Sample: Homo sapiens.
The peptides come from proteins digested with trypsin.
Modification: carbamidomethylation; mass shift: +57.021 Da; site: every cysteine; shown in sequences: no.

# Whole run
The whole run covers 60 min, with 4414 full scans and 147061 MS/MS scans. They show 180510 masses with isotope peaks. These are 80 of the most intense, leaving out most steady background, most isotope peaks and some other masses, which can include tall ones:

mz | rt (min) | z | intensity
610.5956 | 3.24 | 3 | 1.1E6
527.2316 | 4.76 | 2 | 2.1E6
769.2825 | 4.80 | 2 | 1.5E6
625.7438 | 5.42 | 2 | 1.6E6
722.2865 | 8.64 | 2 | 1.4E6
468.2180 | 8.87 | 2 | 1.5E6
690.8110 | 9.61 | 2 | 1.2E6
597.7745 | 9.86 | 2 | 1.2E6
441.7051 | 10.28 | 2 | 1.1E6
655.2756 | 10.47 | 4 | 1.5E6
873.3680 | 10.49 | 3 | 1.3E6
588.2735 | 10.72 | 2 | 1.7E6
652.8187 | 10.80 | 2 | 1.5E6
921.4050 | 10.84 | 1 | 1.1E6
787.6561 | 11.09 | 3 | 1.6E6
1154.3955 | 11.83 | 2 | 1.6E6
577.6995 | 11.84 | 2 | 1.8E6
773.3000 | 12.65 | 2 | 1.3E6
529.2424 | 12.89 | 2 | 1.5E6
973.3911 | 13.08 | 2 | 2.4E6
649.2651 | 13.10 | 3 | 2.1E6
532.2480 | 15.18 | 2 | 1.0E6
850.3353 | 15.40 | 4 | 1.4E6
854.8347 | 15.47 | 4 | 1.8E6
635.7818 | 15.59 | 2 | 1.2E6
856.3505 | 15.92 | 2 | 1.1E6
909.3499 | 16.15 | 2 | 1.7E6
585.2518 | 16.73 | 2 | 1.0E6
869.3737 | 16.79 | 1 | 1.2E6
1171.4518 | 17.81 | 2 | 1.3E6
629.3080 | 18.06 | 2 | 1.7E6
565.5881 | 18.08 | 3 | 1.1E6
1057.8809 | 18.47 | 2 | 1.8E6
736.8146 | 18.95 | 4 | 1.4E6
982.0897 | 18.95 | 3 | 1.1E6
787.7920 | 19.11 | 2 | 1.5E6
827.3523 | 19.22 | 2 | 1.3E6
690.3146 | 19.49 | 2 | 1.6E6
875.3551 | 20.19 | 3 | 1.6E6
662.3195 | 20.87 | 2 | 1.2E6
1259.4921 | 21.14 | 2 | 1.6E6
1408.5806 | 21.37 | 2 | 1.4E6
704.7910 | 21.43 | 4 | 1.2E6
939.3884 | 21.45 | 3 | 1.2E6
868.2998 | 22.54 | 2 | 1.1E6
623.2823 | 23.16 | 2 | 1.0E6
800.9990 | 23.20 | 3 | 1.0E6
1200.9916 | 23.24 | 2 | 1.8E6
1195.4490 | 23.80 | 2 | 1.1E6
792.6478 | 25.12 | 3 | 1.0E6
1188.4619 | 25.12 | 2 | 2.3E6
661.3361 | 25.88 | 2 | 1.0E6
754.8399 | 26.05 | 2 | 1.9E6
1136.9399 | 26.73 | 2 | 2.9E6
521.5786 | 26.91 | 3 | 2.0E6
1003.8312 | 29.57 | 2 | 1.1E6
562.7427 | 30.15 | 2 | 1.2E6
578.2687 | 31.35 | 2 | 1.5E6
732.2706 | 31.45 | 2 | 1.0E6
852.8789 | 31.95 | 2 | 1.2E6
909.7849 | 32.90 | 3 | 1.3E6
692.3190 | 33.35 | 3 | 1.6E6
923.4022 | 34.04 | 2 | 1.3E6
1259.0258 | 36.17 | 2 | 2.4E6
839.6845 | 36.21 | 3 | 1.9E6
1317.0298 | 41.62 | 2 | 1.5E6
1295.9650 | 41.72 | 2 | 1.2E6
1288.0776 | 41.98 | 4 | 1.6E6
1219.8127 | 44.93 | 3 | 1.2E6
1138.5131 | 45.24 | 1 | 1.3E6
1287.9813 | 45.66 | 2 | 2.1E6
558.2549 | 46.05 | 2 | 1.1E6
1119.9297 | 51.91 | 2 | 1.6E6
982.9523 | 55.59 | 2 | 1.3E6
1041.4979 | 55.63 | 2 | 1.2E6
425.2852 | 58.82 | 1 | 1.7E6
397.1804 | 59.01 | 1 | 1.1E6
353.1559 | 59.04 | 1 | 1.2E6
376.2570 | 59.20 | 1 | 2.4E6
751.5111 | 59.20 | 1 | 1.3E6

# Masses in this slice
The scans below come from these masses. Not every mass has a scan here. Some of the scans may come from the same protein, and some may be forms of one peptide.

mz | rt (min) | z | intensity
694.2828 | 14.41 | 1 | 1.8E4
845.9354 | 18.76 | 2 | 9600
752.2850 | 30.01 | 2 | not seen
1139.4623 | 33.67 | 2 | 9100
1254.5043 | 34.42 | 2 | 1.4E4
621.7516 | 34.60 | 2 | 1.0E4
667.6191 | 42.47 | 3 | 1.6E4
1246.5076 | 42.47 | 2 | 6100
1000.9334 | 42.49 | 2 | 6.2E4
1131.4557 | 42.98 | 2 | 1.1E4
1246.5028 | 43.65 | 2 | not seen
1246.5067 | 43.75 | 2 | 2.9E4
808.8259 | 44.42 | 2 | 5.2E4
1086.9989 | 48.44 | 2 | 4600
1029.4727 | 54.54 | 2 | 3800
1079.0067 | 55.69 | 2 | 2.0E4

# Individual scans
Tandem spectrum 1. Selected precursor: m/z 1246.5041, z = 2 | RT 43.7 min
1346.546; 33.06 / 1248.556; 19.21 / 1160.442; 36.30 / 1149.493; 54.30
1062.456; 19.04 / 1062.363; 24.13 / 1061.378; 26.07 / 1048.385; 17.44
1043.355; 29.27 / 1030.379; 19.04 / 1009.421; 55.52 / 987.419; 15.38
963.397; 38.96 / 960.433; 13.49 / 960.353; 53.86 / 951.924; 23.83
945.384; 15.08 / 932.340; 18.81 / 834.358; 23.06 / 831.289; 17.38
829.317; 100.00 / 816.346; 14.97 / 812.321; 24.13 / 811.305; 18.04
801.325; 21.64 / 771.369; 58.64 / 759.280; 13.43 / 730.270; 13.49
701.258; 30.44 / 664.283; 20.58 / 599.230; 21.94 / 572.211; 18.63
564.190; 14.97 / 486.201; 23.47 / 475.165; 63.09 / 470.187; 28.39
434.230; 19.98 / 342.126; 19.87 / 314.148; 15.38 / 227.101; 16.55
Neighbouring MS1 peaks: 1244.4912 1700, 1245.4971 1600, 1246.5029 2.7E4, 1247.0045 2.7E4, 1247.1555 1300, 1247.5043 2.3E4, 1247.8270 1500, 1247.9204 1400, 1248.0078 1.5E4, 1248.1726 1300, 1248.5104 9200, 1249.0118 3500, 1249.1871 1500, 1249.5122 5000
Explained peaks: 434.230 y4+, 664.283 y6+, 831.289 y7+, 932.340 y8+, 1061.378 y9+, 1160.442 y10+, 1346.546 y12+, 1009.421 y19++, 475.165 b4+, 572.211 b5+, 701.258 b6+, 829.317 b8+, 960.353 b9+, 834.358 y8-H3PO4+, 963.397 y9-H3PO4+, 1043.355 y9-H2O+, 1062.456 y10-H3PO4+, 1149.493 y11-H3PO4+, 1248.556 y12-H3PO4+, 960.433 y19-H3PO4++, 342.126 b3-H2O+, 811.305 b8-H2O+, 801.325 a8+, 227.101 PE internal, 486.201 PEGAM internal
Top candidate: TEEDPEGAMSVVSVETS(+79.97)DDGTTR
Conf.: 0.90
Protein: Catenin delta-1 (CTNND1, O60716)

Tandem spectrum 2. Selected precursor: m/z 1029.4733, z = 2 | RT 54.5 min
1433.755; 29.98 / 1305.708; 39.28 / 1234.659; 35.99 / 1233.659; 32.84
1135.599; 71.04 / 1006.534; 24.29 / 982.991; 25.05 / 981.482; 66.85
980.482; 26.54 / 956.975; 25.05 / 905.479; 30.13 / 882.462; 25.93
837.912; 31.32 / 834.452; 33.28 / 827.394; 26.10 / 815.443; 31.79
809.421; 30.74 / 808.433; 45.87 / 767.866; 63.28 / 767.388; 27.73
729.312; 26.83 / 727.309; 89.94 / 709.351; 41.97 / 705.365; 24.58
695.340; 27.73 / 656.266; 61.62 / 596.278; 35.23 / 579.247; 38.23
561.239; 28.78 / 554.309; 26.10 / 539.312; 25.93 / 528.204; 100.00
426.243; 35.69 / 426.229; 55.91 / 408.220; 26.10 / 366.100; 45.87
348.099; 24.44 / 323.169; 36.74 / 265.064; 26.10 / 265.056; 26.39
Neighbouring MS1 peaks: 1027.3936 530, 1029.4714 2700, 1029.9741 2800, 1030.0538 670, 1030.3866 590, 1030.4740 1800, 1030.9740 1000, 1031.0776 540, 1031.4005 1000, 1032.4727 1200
Explained peaks: 426.229 y5+, 539.312 y6+, 834.452 y9+, 905.479 y10+, 1006.534 y11+, 1233.659 y13+, 265.056 b2+, 366.100 b3+, 837.912 y17-H2O++, 348.099 b3-H2O+, 528.204 b5-H3PO4+, 656.266 b6-H3PO4+, 727.309 b7-H3PO4+, 767.866 b15-H3PO4++, 980.482 p-H3PO4++, 1234.659 y13+ isotope
Top candidate: S(+79.97)PTMEQAVQTASAHLPAPAA
Conf.: 0.98
Protein: Protein LSM14 homolog A (LSM14A, Q8ND56)

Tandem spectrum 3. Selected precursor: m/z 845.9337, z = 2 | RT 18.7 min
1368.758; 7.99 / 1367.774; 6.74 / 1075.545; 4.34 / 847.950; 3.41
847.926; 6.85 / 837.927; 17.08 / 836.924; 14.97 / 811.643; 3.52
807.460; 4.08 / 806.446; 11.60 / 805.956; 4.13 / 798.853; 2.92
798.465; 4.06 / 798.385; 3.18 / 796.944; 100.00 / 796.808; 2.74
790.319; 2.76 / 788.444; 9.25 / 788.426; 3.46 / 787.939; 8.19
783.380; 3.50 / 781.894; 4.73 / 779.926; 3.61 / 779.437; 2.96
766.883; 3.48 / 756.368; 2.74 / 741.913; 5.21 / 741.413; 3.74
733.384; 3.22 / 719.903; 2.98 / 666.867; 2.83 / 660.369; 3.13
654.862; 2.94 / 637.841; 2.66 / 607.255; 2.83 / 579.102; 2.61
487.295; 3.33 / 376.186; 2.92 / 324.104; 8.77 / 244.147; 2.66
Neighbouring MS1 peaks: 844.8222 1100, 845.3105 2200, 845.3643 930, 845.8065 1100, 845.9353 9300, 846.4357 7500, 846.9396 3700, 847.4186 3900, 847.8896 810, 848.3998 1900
Explained peaks: 1367.774 y13+, 324.104 b2+, 607.255 b5+, 796.944 p-H3PO4++, 836.924 p-H2O++
Top candidate: RS(+79.97)PVSTRPLPSASQK
Conf.: 0.60
Protein: Protein LSM14 homolog A (LSM14A, Q8ND56), if the peptide is right

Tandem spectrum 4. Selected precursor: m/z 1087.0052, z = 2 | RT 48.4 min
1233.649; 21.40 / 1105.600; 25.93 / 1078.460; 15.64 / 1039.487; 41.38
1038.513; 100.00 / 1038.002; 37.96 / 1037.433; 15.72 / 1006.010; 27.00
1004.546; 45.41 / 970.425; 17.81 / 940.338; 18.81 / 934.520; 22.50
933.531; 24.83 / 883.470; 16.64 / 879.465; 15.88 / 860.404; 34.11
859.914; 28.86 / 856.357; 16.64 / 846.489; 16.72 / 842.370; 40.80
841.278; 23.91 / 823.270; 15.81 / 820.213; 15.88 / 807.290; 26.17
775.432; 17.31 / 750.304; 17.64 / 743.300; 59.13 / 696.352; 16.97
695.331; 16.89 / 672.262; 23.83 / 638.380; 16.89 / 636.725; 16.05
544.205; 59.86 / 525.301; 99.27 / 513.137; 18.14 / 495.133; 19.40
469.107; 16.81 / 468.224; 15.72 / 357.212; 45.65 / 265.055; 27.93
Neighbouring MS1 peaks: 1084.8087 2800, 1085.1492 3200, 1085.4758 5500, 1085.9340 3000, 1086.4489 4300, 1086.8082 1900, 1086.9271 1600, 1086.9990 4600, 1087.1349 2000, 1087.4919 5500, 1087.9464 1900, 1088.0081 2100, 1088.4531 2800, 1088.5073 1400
Explained peaks: 357.212 y4+, 525.301 y6+, 638.380 y7+, 775.432 y8+, 846.489 y9+, 933.531 y10+, 1004.546 y11+, 1105.600 y12+, 1233.649 y13+, 265.055 b2+, 513.137 b4+, 841.278 b7+, 940.338 b8+, 495.133 b4-H2O+, 544.205 b5-H3PO4+, 672.262 b6-H3PO4+, 743.300 b7-H3PO4+, 823.270 b7-H2O+, 842.370 b8-H3PO4+, 970.425 b9-H3PO4+, 859.914 b17-H3PO4++, 1038.002 p-H3PO4++
Top candidate: S(+79.97)PTM(+15.99)EQAVQTASAHLPAPAAV
Conf.: 0.90
Other possibilities: SPT(+79.97)M(+15.99)EQAVQTASAHLPAPAAV, 0.05
Positional isomers that this scan does not fully resolve.
Protein: Protein LSM14 homolog A (LSM14A, Q8ND56)

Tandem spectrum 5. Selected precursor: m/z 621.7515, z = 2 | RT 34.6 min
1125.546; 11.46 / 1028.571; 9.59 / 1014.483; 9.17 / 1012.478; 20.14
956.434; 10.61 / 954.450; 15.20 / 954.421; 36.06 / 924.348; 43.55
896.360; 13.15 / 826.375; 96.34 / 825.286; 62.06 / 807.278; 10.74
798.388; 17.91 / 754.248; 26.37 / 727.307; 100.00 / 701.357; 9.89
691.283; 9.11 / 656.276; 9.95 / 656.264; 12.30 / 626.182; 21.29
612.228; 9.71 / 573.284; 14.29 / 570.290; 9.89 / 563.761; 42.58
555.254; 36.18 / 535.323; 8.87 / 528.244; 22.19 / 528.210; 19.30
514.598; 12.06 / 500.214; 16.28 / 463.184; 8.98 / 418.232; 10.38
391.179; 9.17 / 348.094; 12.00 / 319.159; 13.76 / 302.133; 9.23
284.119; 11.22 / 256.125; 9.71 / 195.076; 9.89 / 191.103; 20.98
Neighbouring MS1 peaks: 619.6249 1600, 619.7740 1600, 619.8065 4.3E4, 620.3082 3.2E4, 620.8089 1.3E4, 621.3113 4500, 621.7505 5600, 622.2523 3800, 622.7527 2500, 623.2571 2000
Explained peaks: 191.103 y2+, 319.159 y3+, 418.232 y4+, 626.182 b5+, 754.248 b6+, 825.286 b7+, 924.348 b8+, 302.133 y3-NH3+, 348.094 b3-H2O+, 528.210 b5-H3PO4+, 656.276 b6-H3PO4+, 727.307 b7-H3PO4+, 807.278 b7-H2O+, 826.375 b8-H3PO4+, 954.421 b9-H3PO4+, 896.360 a8+
Top candidate: S(+79.97)PTMEQAVQTA
Conf.: 0.95
Protein: Protein LSM14 homolog A (LSM14A, Q8ND56)

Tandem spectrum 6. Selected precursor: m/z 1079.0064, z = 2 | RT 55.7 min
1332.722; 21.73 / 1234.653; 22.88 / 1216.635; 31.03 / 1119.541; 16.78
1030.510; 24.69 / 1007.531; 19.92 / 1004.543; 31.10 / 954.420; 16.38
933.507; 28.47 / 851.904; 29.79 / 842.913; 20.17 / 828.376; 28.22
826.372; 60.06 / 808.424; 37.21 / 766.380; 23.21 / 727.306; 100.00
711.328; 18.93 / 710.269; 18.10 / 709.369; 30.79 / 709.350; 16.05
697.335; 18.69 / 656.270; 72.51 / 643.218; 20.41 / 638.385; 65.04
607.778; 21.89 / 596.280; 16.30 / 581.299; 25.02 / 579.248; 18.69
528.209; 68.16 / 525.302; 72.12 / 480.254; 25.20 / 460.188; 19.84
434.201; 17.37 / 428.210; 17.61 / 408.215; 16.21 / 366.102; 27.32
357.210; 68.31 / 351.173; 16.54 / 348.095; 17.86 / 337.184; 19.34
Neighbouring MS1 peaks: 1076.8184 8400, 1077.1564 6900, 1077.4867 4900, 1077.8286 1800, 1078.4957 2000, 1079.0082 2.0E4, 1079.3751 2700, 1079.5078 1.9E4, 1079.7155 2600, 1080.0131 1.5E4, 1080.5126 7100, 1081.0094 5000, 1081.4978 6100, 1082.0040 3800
Relative to scan 4, the neutral mass is about 16.00 Da lighter. The peaks in common include that scan's y4+, y6+, y7+ and y11+.
Explained peaks: 357.210 y4+, 525.302 y6+, 638.385 y7+, 933.507 y10+, 1004.543 y11+, 1332.722 y14+, 366.102 b3+, 1216.635 y13-NH3+, 348.095 b3-H2O+, 528.209 b5-H3PO4+, 656.270 b6-H3PO4+, 727.306 b7-H3PO4+, 826.372 b8-H3PO4+, 954.420 b9-H3PO4+, 711.328 b14-H3PO4++, 851.904 b17-H3PO4++, 337.184 PAPA internal, 428.210 EQAV internal
Top candidate: S(+79.97)PTMEQAVQTASAHLPAPAAV
Conf.: 0.95
Protein: Protein LSM14 homolog A (LSM14A, Q8ND56)

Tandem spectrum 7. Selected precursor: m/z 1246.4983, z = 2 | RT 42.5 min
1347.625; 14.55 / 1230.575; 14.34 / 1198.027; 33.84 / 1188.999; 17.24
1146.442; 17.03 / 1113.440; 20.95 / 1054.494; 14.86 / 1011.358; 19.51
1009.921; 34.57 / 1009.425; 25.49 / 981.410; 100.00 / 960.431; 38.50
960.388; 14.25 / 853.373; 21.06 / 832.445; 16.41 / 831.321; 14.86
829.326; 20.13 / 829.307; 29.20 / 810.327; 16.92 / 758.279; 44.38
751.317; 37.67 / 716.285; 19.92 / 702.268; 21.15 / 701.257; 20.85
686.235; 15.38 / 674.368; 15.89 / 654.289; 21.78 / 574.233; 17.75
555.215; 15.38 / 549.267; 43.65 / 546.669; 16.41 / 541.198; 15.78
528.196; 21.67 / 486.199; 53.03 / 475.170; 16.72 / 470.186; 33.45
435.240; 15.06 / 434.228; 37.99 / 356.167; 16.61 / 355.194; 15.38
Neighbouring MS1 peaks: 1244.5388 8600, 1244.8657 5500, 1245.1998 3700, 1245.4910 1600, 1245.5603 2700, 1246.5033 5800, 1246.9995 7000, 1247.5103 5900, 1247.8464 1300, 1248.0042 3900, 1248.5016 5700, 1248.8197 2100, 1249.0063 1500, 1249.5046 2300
Same precursor as scan 1. A modification may sit on another residue here, which would move the fragments between the two sites. The peaks in common include scan 1's b4+, b6+, b8+, y4+ and y19++.
Explained peaks: 434.228 y4+, 549.267 y5+, 751.317 y7+, 981.410 y9+, 1009.425 y19++, 475.170 b4+, 701.257 b6+, 758.279 b7+, 829.326 b8+, 1146.442 b11+, 1347.625 y13-H3PO4+, 960.431 y19-H3PO4++, 486.199 PEGAM internal, 1009.921 y19++ isotope
Top candidate: TEEDPEGAMSVVS(+79.97)VETSDDGTTR
Conf.: 0.85
Protein: Catenin delta-1 (CTNND1, O60716)

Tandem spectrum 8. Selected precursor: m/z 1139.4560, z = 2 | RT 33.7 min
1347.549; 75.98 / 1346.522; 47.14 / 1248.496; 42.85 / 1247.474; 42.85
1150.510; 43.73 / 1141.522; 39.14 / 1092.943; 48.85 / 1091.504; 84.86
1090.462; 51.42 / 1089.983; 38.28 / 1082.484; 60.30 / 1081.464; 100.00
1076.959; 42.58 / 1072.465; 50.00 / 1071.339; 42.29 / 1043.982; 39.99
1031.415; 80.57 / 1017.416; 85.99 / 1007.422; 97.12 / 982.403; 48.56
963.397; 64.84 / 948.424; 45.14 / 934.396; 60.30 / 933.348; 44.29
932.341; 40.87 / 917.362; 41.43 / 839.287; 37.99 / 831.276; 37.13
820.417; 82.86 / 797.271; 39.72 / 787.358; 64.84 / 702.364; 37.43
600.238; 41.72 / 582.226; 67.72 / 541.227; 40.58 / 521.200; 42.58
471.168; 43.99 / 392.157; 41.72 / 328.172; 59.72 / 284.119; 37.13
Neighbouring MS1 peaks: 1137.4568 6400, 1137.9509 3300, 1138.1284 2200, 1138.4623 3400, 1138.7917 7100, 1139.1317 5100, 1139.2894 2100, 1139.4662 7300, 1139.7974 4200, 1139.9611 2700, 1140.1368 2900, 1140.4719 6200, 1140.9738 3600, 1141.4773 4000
Explained peaks: 831.276 y7+, 932.341 y8+, 1247.474 y11+, 1346.522 y12+, 1017.416 y19++, 471.168 b4+, 1031.415 b10+, 963.397 y9-H3PO4+, 1090.462 p-H3PO4++, 284.119 PEG internal, 933.348 y8+ isotope
Top candidate: EDPEGAM(+15.99)SVVSVETSDDGTT(+79.97)R
Conf.: 0.20
Other possibilities: EDPEGAM(+15.99)SVVSVETSDDGT(+79.97)TR, 0.15
Positional isomers that this scan does not fully resolve.
Protein: Catenin delta-1 (CTNND1, O60716), if the peptide is right

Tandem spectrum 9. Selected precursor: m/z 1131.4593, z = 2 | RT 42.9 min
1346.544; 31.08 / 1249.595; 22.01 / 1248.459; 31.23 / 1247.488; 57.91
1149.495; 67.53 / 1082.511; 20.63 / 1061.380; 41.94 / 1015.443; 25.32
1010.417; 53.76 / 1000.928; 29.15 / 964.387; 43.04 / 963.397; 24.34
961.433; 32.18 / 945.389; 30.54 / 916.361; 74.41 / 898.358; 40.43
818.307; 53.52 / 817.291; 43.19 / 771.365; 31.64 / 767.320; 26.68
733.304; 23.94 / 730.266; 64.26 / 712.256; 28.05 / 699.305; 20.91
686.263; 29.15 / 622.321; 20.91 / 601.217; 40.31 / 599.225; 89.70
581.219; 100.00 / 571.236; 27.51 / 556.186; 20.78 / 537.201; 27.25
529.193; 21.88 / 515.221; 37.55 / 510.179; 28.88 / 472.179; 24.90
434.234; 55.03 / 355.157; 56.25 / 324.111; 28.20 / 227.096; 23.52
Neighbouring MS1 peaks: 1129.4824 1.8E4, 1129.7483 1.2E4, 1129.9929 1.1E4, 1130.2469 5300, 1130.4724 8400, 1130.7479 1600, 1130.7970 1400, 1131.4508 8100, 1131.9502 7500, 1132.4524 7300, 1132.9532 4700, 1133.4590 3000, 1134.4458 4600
Relative to scan 1, the neutral mass is about 230.09 Da lighter. Shared peaks include scan 1's y4+, y9+ and y12+. Moved by the same mass: that scan's b8+ to 599.225 (b6+ here), b9+ to 730.266 (b7+ here).
Explained peaks: 434.234 y4+, 1061.380 y9+, 1247.488 y11+, 1346.544 y12+, 599.225 b6+, 730.266 b7+, 817.291 b8+, 916.361 b9+, 1015.443 b10+, 733.304 y7-H3PO4+, 963.397 y9-H3PO4+, 1149.495 y11-H3PO4+, 1000.928 y19-NH3++, 510.179 b5-H2O+, 581.219 b6-H2O+, 712.256 b7-H2O+, 898.358 b9-H2O+, 571.236 a6+, 355.157 PEGA internal
Top candidate: EDPEGAMSVVSVETS(+79.97)DDGTTR
Conf.: 0.85
Protein: Catenin delta-1 (CTNND1, O60716)

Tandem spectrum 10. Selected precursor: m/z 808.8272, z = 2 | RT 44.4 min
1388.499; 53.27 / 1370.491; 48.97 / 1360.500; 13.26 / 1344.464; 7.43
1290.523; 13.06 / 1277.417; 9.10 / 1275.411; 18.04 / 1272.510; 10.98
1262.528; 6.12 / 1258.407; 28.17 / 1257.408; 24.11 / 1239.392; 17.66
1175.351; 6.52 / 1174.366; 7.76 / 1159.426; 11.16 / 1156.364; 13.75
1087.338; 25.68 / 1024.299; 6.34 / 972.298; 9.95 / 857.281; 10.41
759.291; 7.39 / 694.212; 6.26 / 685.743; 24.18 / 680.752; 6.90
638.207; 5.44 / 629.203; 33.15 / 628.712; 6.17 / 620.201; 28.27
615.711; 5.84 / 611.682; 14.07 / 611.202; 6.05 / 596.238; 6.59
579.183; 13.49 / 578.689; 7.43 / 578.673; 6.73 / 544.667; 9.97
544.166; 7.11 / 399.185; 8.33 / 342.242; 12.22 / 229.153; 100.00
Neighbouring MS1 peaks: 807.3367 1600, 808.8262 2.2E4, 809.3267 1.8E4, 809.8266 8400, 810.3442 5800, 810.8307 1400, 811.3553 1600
Explained peaks: 229.153 y2+, 342.242 y3+, 694.212 b6+, 857.281 b7+, 972.298 b8+, 1087.338 b9+, 544.166 b9++, 1174.366 b10+, 1275.411 b11+, 638.207 b11++, 1388.499 b12+, 596.238 b6-H3PO4+, 759.291 b7-H3PO4+, 1156.364 b10-H2O+, 578.689 b10-H2O++, 579.183 b10-NH3++, 1257.408 b11-H2O+, 1258.407 b11-NH3+, 629.203 b11-H2O++, 1290.523 b12-H3PO4+, 1370.491 b12-H2O+, 685.743 b12-H2O++, 1360.500 a12+
Top candidate: SQS(+79.97)SHSYDDSTLPL
Conf.: 0.35
Other possibilities: SQSS(+79.97)HSYDDSTLPL, 0.30; S(+79.97)QSSHSYDDSTLPL, 0.20; SQSSHS(+79.97)YDDSTLPL, 0.15
Positional isomers that this scan does not fully resolve.
Protein: Catenin delta-1 (CTNND1, O60716)

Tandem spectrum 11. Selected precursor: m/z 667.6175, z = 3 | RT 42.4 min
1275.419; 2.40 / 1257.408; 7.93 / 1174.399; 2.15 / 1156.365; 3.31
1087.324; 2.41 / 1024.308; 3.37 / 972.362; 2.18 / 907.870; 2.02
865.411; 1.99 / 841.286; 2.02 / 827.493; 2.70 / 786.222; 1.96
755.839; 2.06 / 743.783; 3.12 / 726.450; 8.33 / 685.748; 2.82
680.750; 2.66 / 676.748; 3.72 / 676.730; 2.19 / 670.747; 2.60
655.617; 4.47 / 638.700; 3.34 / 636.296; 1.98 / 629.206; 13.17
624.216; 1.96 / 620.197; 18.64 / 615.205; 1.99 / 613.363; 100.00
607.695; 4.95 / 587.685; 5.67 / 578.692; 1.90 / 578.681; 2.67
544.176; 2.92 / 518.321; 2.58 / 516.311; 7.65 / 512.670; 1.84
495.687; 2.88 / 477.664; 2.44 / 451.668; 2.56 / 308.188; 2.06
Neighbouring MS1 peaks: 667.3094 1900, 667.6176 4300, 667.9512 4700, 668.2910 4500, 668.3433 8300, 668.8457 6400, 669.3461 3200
Explained peaks: 516.311 y4+, 613.363 y5+, 726.450 y6+, 827.493 y7+, 1087.324 b9+, 544.176 b9++, 587.685 b10++, 1275.419 b11+, 1156.365 b10-H2O+, 578.681 b10-H2O++, 1257.408 b11-H2O+, 629.206 b11-H2O++, 685.748 b12-H2O++
Top candidate: SQSSHSY(+79.97)DDSTLPLIDR
Conf.: 0.50
Other possibilities: S(+79.97)QSSHSYDDSTLPLIDR, 0.10; SQSSHS(+79.97)YDDSTLPLIDR, 0.10; SQS(+79.97)SHSYDDSTLPLIDR, 0.10
Positional isomers that this scan does not fully resolve.
Protein: Catenin delta-1 (CTNND1, O60716), if the peptide is right

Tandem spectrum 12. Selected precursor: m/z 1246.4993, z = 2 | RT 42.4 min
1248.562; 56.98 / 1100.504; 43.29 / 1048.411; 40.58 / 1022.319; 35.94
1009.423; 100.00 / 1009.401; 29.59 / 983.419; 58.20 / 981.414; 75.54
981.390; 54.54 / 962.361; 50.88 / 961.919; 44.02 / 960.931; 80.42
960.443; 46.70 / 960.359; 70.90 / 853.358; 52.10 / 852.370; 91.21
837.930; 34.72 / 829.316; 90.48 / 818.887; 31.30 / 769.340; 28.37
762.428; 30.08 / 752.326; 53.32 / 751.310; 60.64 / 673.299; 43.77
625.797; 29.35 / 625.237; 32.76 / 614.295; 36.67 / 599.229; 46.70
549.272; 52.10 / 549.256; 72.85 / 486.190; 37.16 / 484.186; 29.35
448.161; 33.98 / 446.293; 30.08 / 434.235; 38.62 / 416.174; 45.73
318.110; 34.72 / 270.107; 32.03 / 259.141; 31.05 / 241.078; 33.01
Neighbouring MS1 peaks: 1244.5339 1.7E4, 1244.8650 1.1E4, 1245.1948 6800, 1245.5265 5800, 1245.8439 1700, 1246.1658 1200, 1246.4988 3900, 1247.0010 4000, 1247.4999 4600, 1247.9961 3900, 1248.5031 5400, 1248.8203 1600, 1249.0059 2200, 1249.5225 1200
Same precursor as scan 7 and at about the same time. Shared peaks include that scan's b8+, y4+, y5+, y7+, y9+ and y19++.
Explained peaks: 434.235 y4+, 549.256 y5+, 751.310 y7+, 852.370 y8+, 981.414 y9+, 1009.423 y19++, 829.316 b8+, 960.359 b9+, 259.141 y2-NH3+, 1248.562 y12-H3PO4+, 818.887 y16-H3PO4++, 960.443 y19-H3PO4++
Top candidate: TEEDPEGAMSVVS(+79.97)VETSDDGTTR
Conf.: 0.85
Protein: Catenin delta-1 (CTNND1, O60716)

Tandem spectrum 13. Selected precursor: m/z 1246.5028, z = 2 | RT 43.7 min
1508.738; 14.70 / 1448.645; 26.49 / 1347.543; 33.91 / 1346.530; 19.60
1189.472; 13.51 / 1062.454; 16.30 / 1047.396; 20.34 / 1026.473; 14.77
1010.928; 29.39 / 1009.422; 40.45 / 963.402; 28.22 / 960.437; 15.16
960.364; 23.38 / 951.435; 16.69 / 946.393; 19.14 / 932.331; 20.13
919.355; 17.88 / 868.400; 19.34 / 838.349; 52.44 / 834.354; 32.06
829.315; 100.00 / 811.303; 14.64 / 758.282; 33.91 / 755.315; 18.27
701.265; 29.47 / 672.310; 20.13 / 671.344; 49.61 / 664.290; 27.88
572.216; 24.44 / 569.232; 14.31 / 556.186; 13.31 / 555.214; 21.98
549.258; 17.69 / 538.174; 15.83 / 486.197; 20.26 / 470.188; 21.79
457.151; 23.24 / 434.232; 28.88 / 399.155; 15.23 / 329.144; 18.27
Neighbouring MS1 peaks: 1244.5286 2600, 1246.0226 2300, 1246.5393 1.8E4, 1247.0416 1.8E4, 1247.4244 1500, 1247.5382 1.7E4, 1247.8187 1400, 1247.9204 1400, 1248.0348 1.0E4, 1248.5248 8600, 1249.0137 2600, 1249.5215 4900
The same precursor as scan 1 and at about the same time. The peaks in common include that scan's b6+, b8+, b9+, y4+, y6+, y8+, y12+ and y19++.
Explained peaks: 434.232 y4+, 549.258 y5+, 664.290 y6+, 932.331 y8+, 1346.530 y12+, 1009.422 y19++, 572.216 b5+, 701.265 b6+, 758.282 b7+, 829.315 b8+, 960.364 b9+, 1047.396 b10+, 834.354 y8-H3PO4+, 963.402 y9-H3PO4+, 1062.454 y10-H3PO4+, 960.437 y19-H3PO4++, 457.151 b4-H2O+, 811.303 b8-H2O+, 486.197 PEGAM internal
Top candidate: TEEDPEGAMSVVSVETS(+79.97)DDGTTR
Conf.: 0.80
Other possibilities: TEEDPEGAMSVVSVET(+79.97)SDDGTTR, 0.15
Positional isomers that this scan does not fully resolve.
Protein: Catenin delta-1 (CTNND1, O60716)

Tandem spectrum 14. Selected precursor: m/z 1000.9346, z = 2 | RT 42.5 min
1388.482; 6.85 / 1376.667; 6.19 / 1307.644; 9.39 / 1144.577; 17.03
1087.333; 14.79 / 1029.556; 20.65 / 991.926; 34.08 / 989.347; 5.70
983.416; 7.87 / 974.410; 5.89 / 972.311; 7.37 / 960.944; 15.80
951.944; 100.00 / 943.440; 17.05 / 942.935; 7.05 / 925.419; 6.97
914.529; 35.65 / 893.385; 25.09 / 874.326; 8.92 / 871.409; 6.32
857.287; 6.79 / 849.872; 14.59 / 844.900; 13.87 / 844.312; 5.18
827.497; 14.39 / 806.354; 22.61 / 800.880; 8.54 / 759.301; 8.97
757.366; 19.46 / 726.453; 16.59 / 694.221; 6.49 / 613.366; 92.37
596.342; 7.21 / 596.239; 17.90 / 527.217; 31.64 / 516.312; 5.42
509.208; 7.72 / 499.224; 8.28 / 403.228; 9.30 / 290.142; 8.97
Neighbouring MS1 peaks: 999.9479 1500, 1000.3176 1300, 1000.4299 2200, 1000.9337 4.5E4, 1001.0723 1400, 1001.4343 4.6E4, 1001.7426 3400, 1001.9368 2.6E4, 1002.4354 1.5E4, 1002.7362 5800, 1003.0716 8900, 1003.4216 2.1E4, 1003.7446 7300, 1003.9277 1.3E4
Explained peaks: 290.142 y2+, 403.228 y3+, 516.312 y4+, 613.366 y5+, 726.453 y6+, 827.497 y7+, 914.529 y8+, 1029.556 y9+, 1144.577 y10+, 1307.644 y11+, 806.354 y13++, 849.872 y14++, 893.385 y15++, 527.217 b5+, 694.221 b6+, 857.287 b7+, 972.311 b8+, 1087.333 b9+, 1388.482 b12+, 596.342 y5-NH3+, 1376.667 y12-H3PO4+, 757.366 y13-H3PO4++, 800.880 y14-H3PO4++, 509.208 b5-H2O+, 596.239 b6-H3PO4+, 759.301 b7-H3PO4+, 874.326 b8-H3PO4+, 989.347 b9-H3PO4+, 499.224 a5+, 951.944 p-H3PO4++, 991.926 p-H2O++
Top candidate: SQSSHS(+79.97)YDDSTLPLIDR
Conf.: 0.99
Protein: Catenin delta-1 (CTNND1, O60716)

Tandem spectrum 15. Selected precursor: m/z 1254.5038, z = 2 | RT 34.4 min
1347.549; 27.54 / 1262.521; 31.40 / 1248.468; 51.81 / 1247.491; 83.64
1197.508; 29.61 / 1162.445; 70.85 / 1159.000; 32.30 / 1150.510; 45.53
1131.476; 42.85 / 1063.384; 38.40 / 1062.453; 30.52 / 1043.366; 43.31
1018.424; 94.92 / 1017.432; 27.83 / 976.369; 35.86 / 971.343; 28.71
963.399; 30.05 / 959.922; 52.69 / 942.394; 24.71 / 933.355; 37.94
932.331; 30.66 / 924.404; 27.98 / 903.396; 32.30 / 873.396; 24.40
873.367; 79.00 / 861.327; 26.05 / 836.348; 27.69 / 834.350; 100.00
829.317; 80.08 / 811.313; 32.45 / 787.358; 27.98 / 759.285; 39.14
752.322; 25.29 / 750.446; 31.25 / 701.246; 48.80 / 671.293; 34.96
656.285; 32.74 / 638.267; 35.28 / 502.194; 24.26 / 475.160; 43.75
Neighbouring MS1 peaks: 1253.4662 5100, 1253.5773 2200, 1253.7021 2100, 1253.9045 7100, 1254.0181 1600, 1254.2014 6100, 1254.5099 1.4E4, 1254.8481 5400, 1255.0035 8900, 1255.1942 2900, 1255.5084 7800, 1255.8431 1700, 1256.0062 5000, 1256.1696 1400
Explained peaks: 932.331 y8+, 1247.491 y11+, 1017.432 y19++, 475.160 b4+, 829.317 b8+, 976.369 b9+, 1063.384 b10+, 1162.445 b11+, 834.350 y8-H3PO4+, 963.399 y9-H3PO4+, 1043.366 y9-H2O+, 1062.453 y10-H3PO4+, 811.313 b8-H2O+, 502.194 PEGAM(+15.99) internal
Top candidate: TEEDPEGAM(+15.99)SVVSVETS(+79.97)DDGTTR
Conf.: 0.40
Other possibilities: TEEDPEGAM(+15.99)SVVSVET(+79.97)SDDGTTR, 0.15; TEEDPEGAM(+15.99)SVVSVETSDDGT(+79.97)TR, 0.15; TEEDPEGAM(+15.99)SVVSVETSDDGTT(+79.97)R, 0.15
Positional isomers that this scan does not fully resolve.
Protein: Catenin delta-1 (CTNND1, O60716)

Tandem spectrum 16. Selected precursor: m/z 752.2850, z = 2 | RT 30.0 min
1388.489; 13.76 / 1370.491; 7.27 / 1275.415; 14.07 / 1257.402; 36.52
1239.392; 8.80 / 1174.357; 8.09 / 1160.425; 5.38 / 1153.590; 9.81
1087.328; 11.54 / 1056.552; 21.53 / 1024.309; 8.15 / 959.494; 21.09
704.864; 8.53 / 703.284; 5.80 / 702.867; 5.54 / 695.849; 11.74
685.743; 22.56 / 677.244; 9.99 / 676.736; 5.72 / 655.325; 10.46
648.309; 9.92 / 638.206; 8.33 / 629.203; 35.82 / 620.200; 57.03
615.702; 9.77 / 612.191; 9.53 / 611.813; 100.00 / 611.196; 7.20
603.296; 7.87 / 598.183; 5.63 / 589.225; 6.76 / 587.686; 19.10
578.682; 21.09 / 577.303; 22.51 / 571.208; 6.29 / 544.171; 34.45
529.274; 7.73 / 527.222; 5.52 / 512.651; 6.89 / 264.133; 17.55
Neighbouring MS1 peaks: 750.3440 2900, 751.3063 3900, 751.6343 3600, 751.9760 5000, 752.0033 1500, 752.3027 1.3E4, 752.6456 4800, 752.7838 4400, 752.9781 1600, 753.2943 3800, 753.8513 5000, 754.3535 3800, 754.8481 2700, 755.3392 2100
Explained peaks: 527.222 b5+, 1087.328 b9+, 544.171 b9++, 1174.357 b10+, 587.686 b10++, 1275.415 b11+, 638.206 b11++, 1388.489 b12+, 578.682 b10-H2O++, 1257.402 b11-H2O+, 629.203 b11-H2O++, 1370.491 b12-H2O+, 685.743 b12-H2O++, 703.284 p-H3PO4++
Top candidate: SQSSHSY(+79.97)DDSTLP
Conf.: 0.35
Other possibilities: SQSSHS(+79.97)YDDSTLP, 0.10
Positional isomers that this scan does not fully resolve.
Protein: Catenin delta-1 (CTNND1, O60716), if the peptide is right

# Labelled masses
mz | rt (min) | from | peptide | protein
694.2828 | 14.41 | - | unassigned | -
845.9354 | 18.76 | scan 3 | RS(+79.97)PVSTRPLPSASQK (uncertain) | LSM14A, if the peptide is right
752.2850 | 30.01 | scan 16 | SQSSHSY(+79.97)DDSTLP (only a guess) | CTNND1, if the peptide is right
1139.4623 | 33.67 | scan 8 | EDPEGAM(+15.99)SVVSVETSDDGTT(+79.97)R (only a guess) | CTNND1, if the peptide is right
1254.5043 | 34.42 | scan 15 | TEEDPEGAM(+15.99)SVVSVETS(+79.97)DDGTTR (site uncertain) | CTNND1
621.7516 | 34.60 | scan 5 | S(+79.97)PTMEQAVQTA | LSM14A
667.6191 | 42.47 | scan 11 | SQSSHSY(+79.97)DDSTLPLIDR (only a guess) | CTNND1, if the peptide is right
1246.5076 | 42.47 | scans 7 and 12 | TEEDPEGAMSVVS(+79.97)VETSDDGTTR | CTNND1
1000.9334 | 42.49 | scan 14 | SQSSHS(+79.97)YDDSTLPLIDR | CTNND1
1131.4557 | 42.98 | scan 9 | EDPEGAMSVVSVETS(+79.97)DDGTTR | CTNND1
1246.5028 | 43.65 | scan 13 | TEEDPEGAMSVVSVETS(+79.97)DDGTTR (site uncertain) | CTNND1
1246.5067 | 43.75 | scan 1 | TEEDPEGAMSVVSVETS(+79.97)DDGTTR | CTNND1
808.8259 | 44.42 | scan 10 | SQS(+79.97)SHSYDDSTLPL (site uncertain) | CTNND1
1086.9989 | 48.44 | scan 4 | S(+79.97)PTM(+15.99)EQAVQTASAHLPAPAAV (site uncertain) | LSM14A
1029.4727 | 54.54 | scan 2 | S(+79.97)PTMEQAVQTASAHLPAPAA | LSM14A
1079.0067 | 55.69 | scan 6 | S(+79.97)PTMEQAVQTASAHLPAPAAV | LSM14A

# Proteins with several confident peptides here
- Scans 1, 7, 9, 10, 12, 13, 14 and 15: 4 peptides of Catenin delta-1 (CTNND1, O60716). These scans cover residues 113-135 and 859-875 of its 968 residues. Scans 8, 11 and 16 may belong here too.
- Scans 2, 4, 5 and 6: 3 peptides of Protein LSM14 homolog A (LSM14A, Q8ND56). These scans cover residues 192-212 of its 463 residues. Scan 3 may belong here too.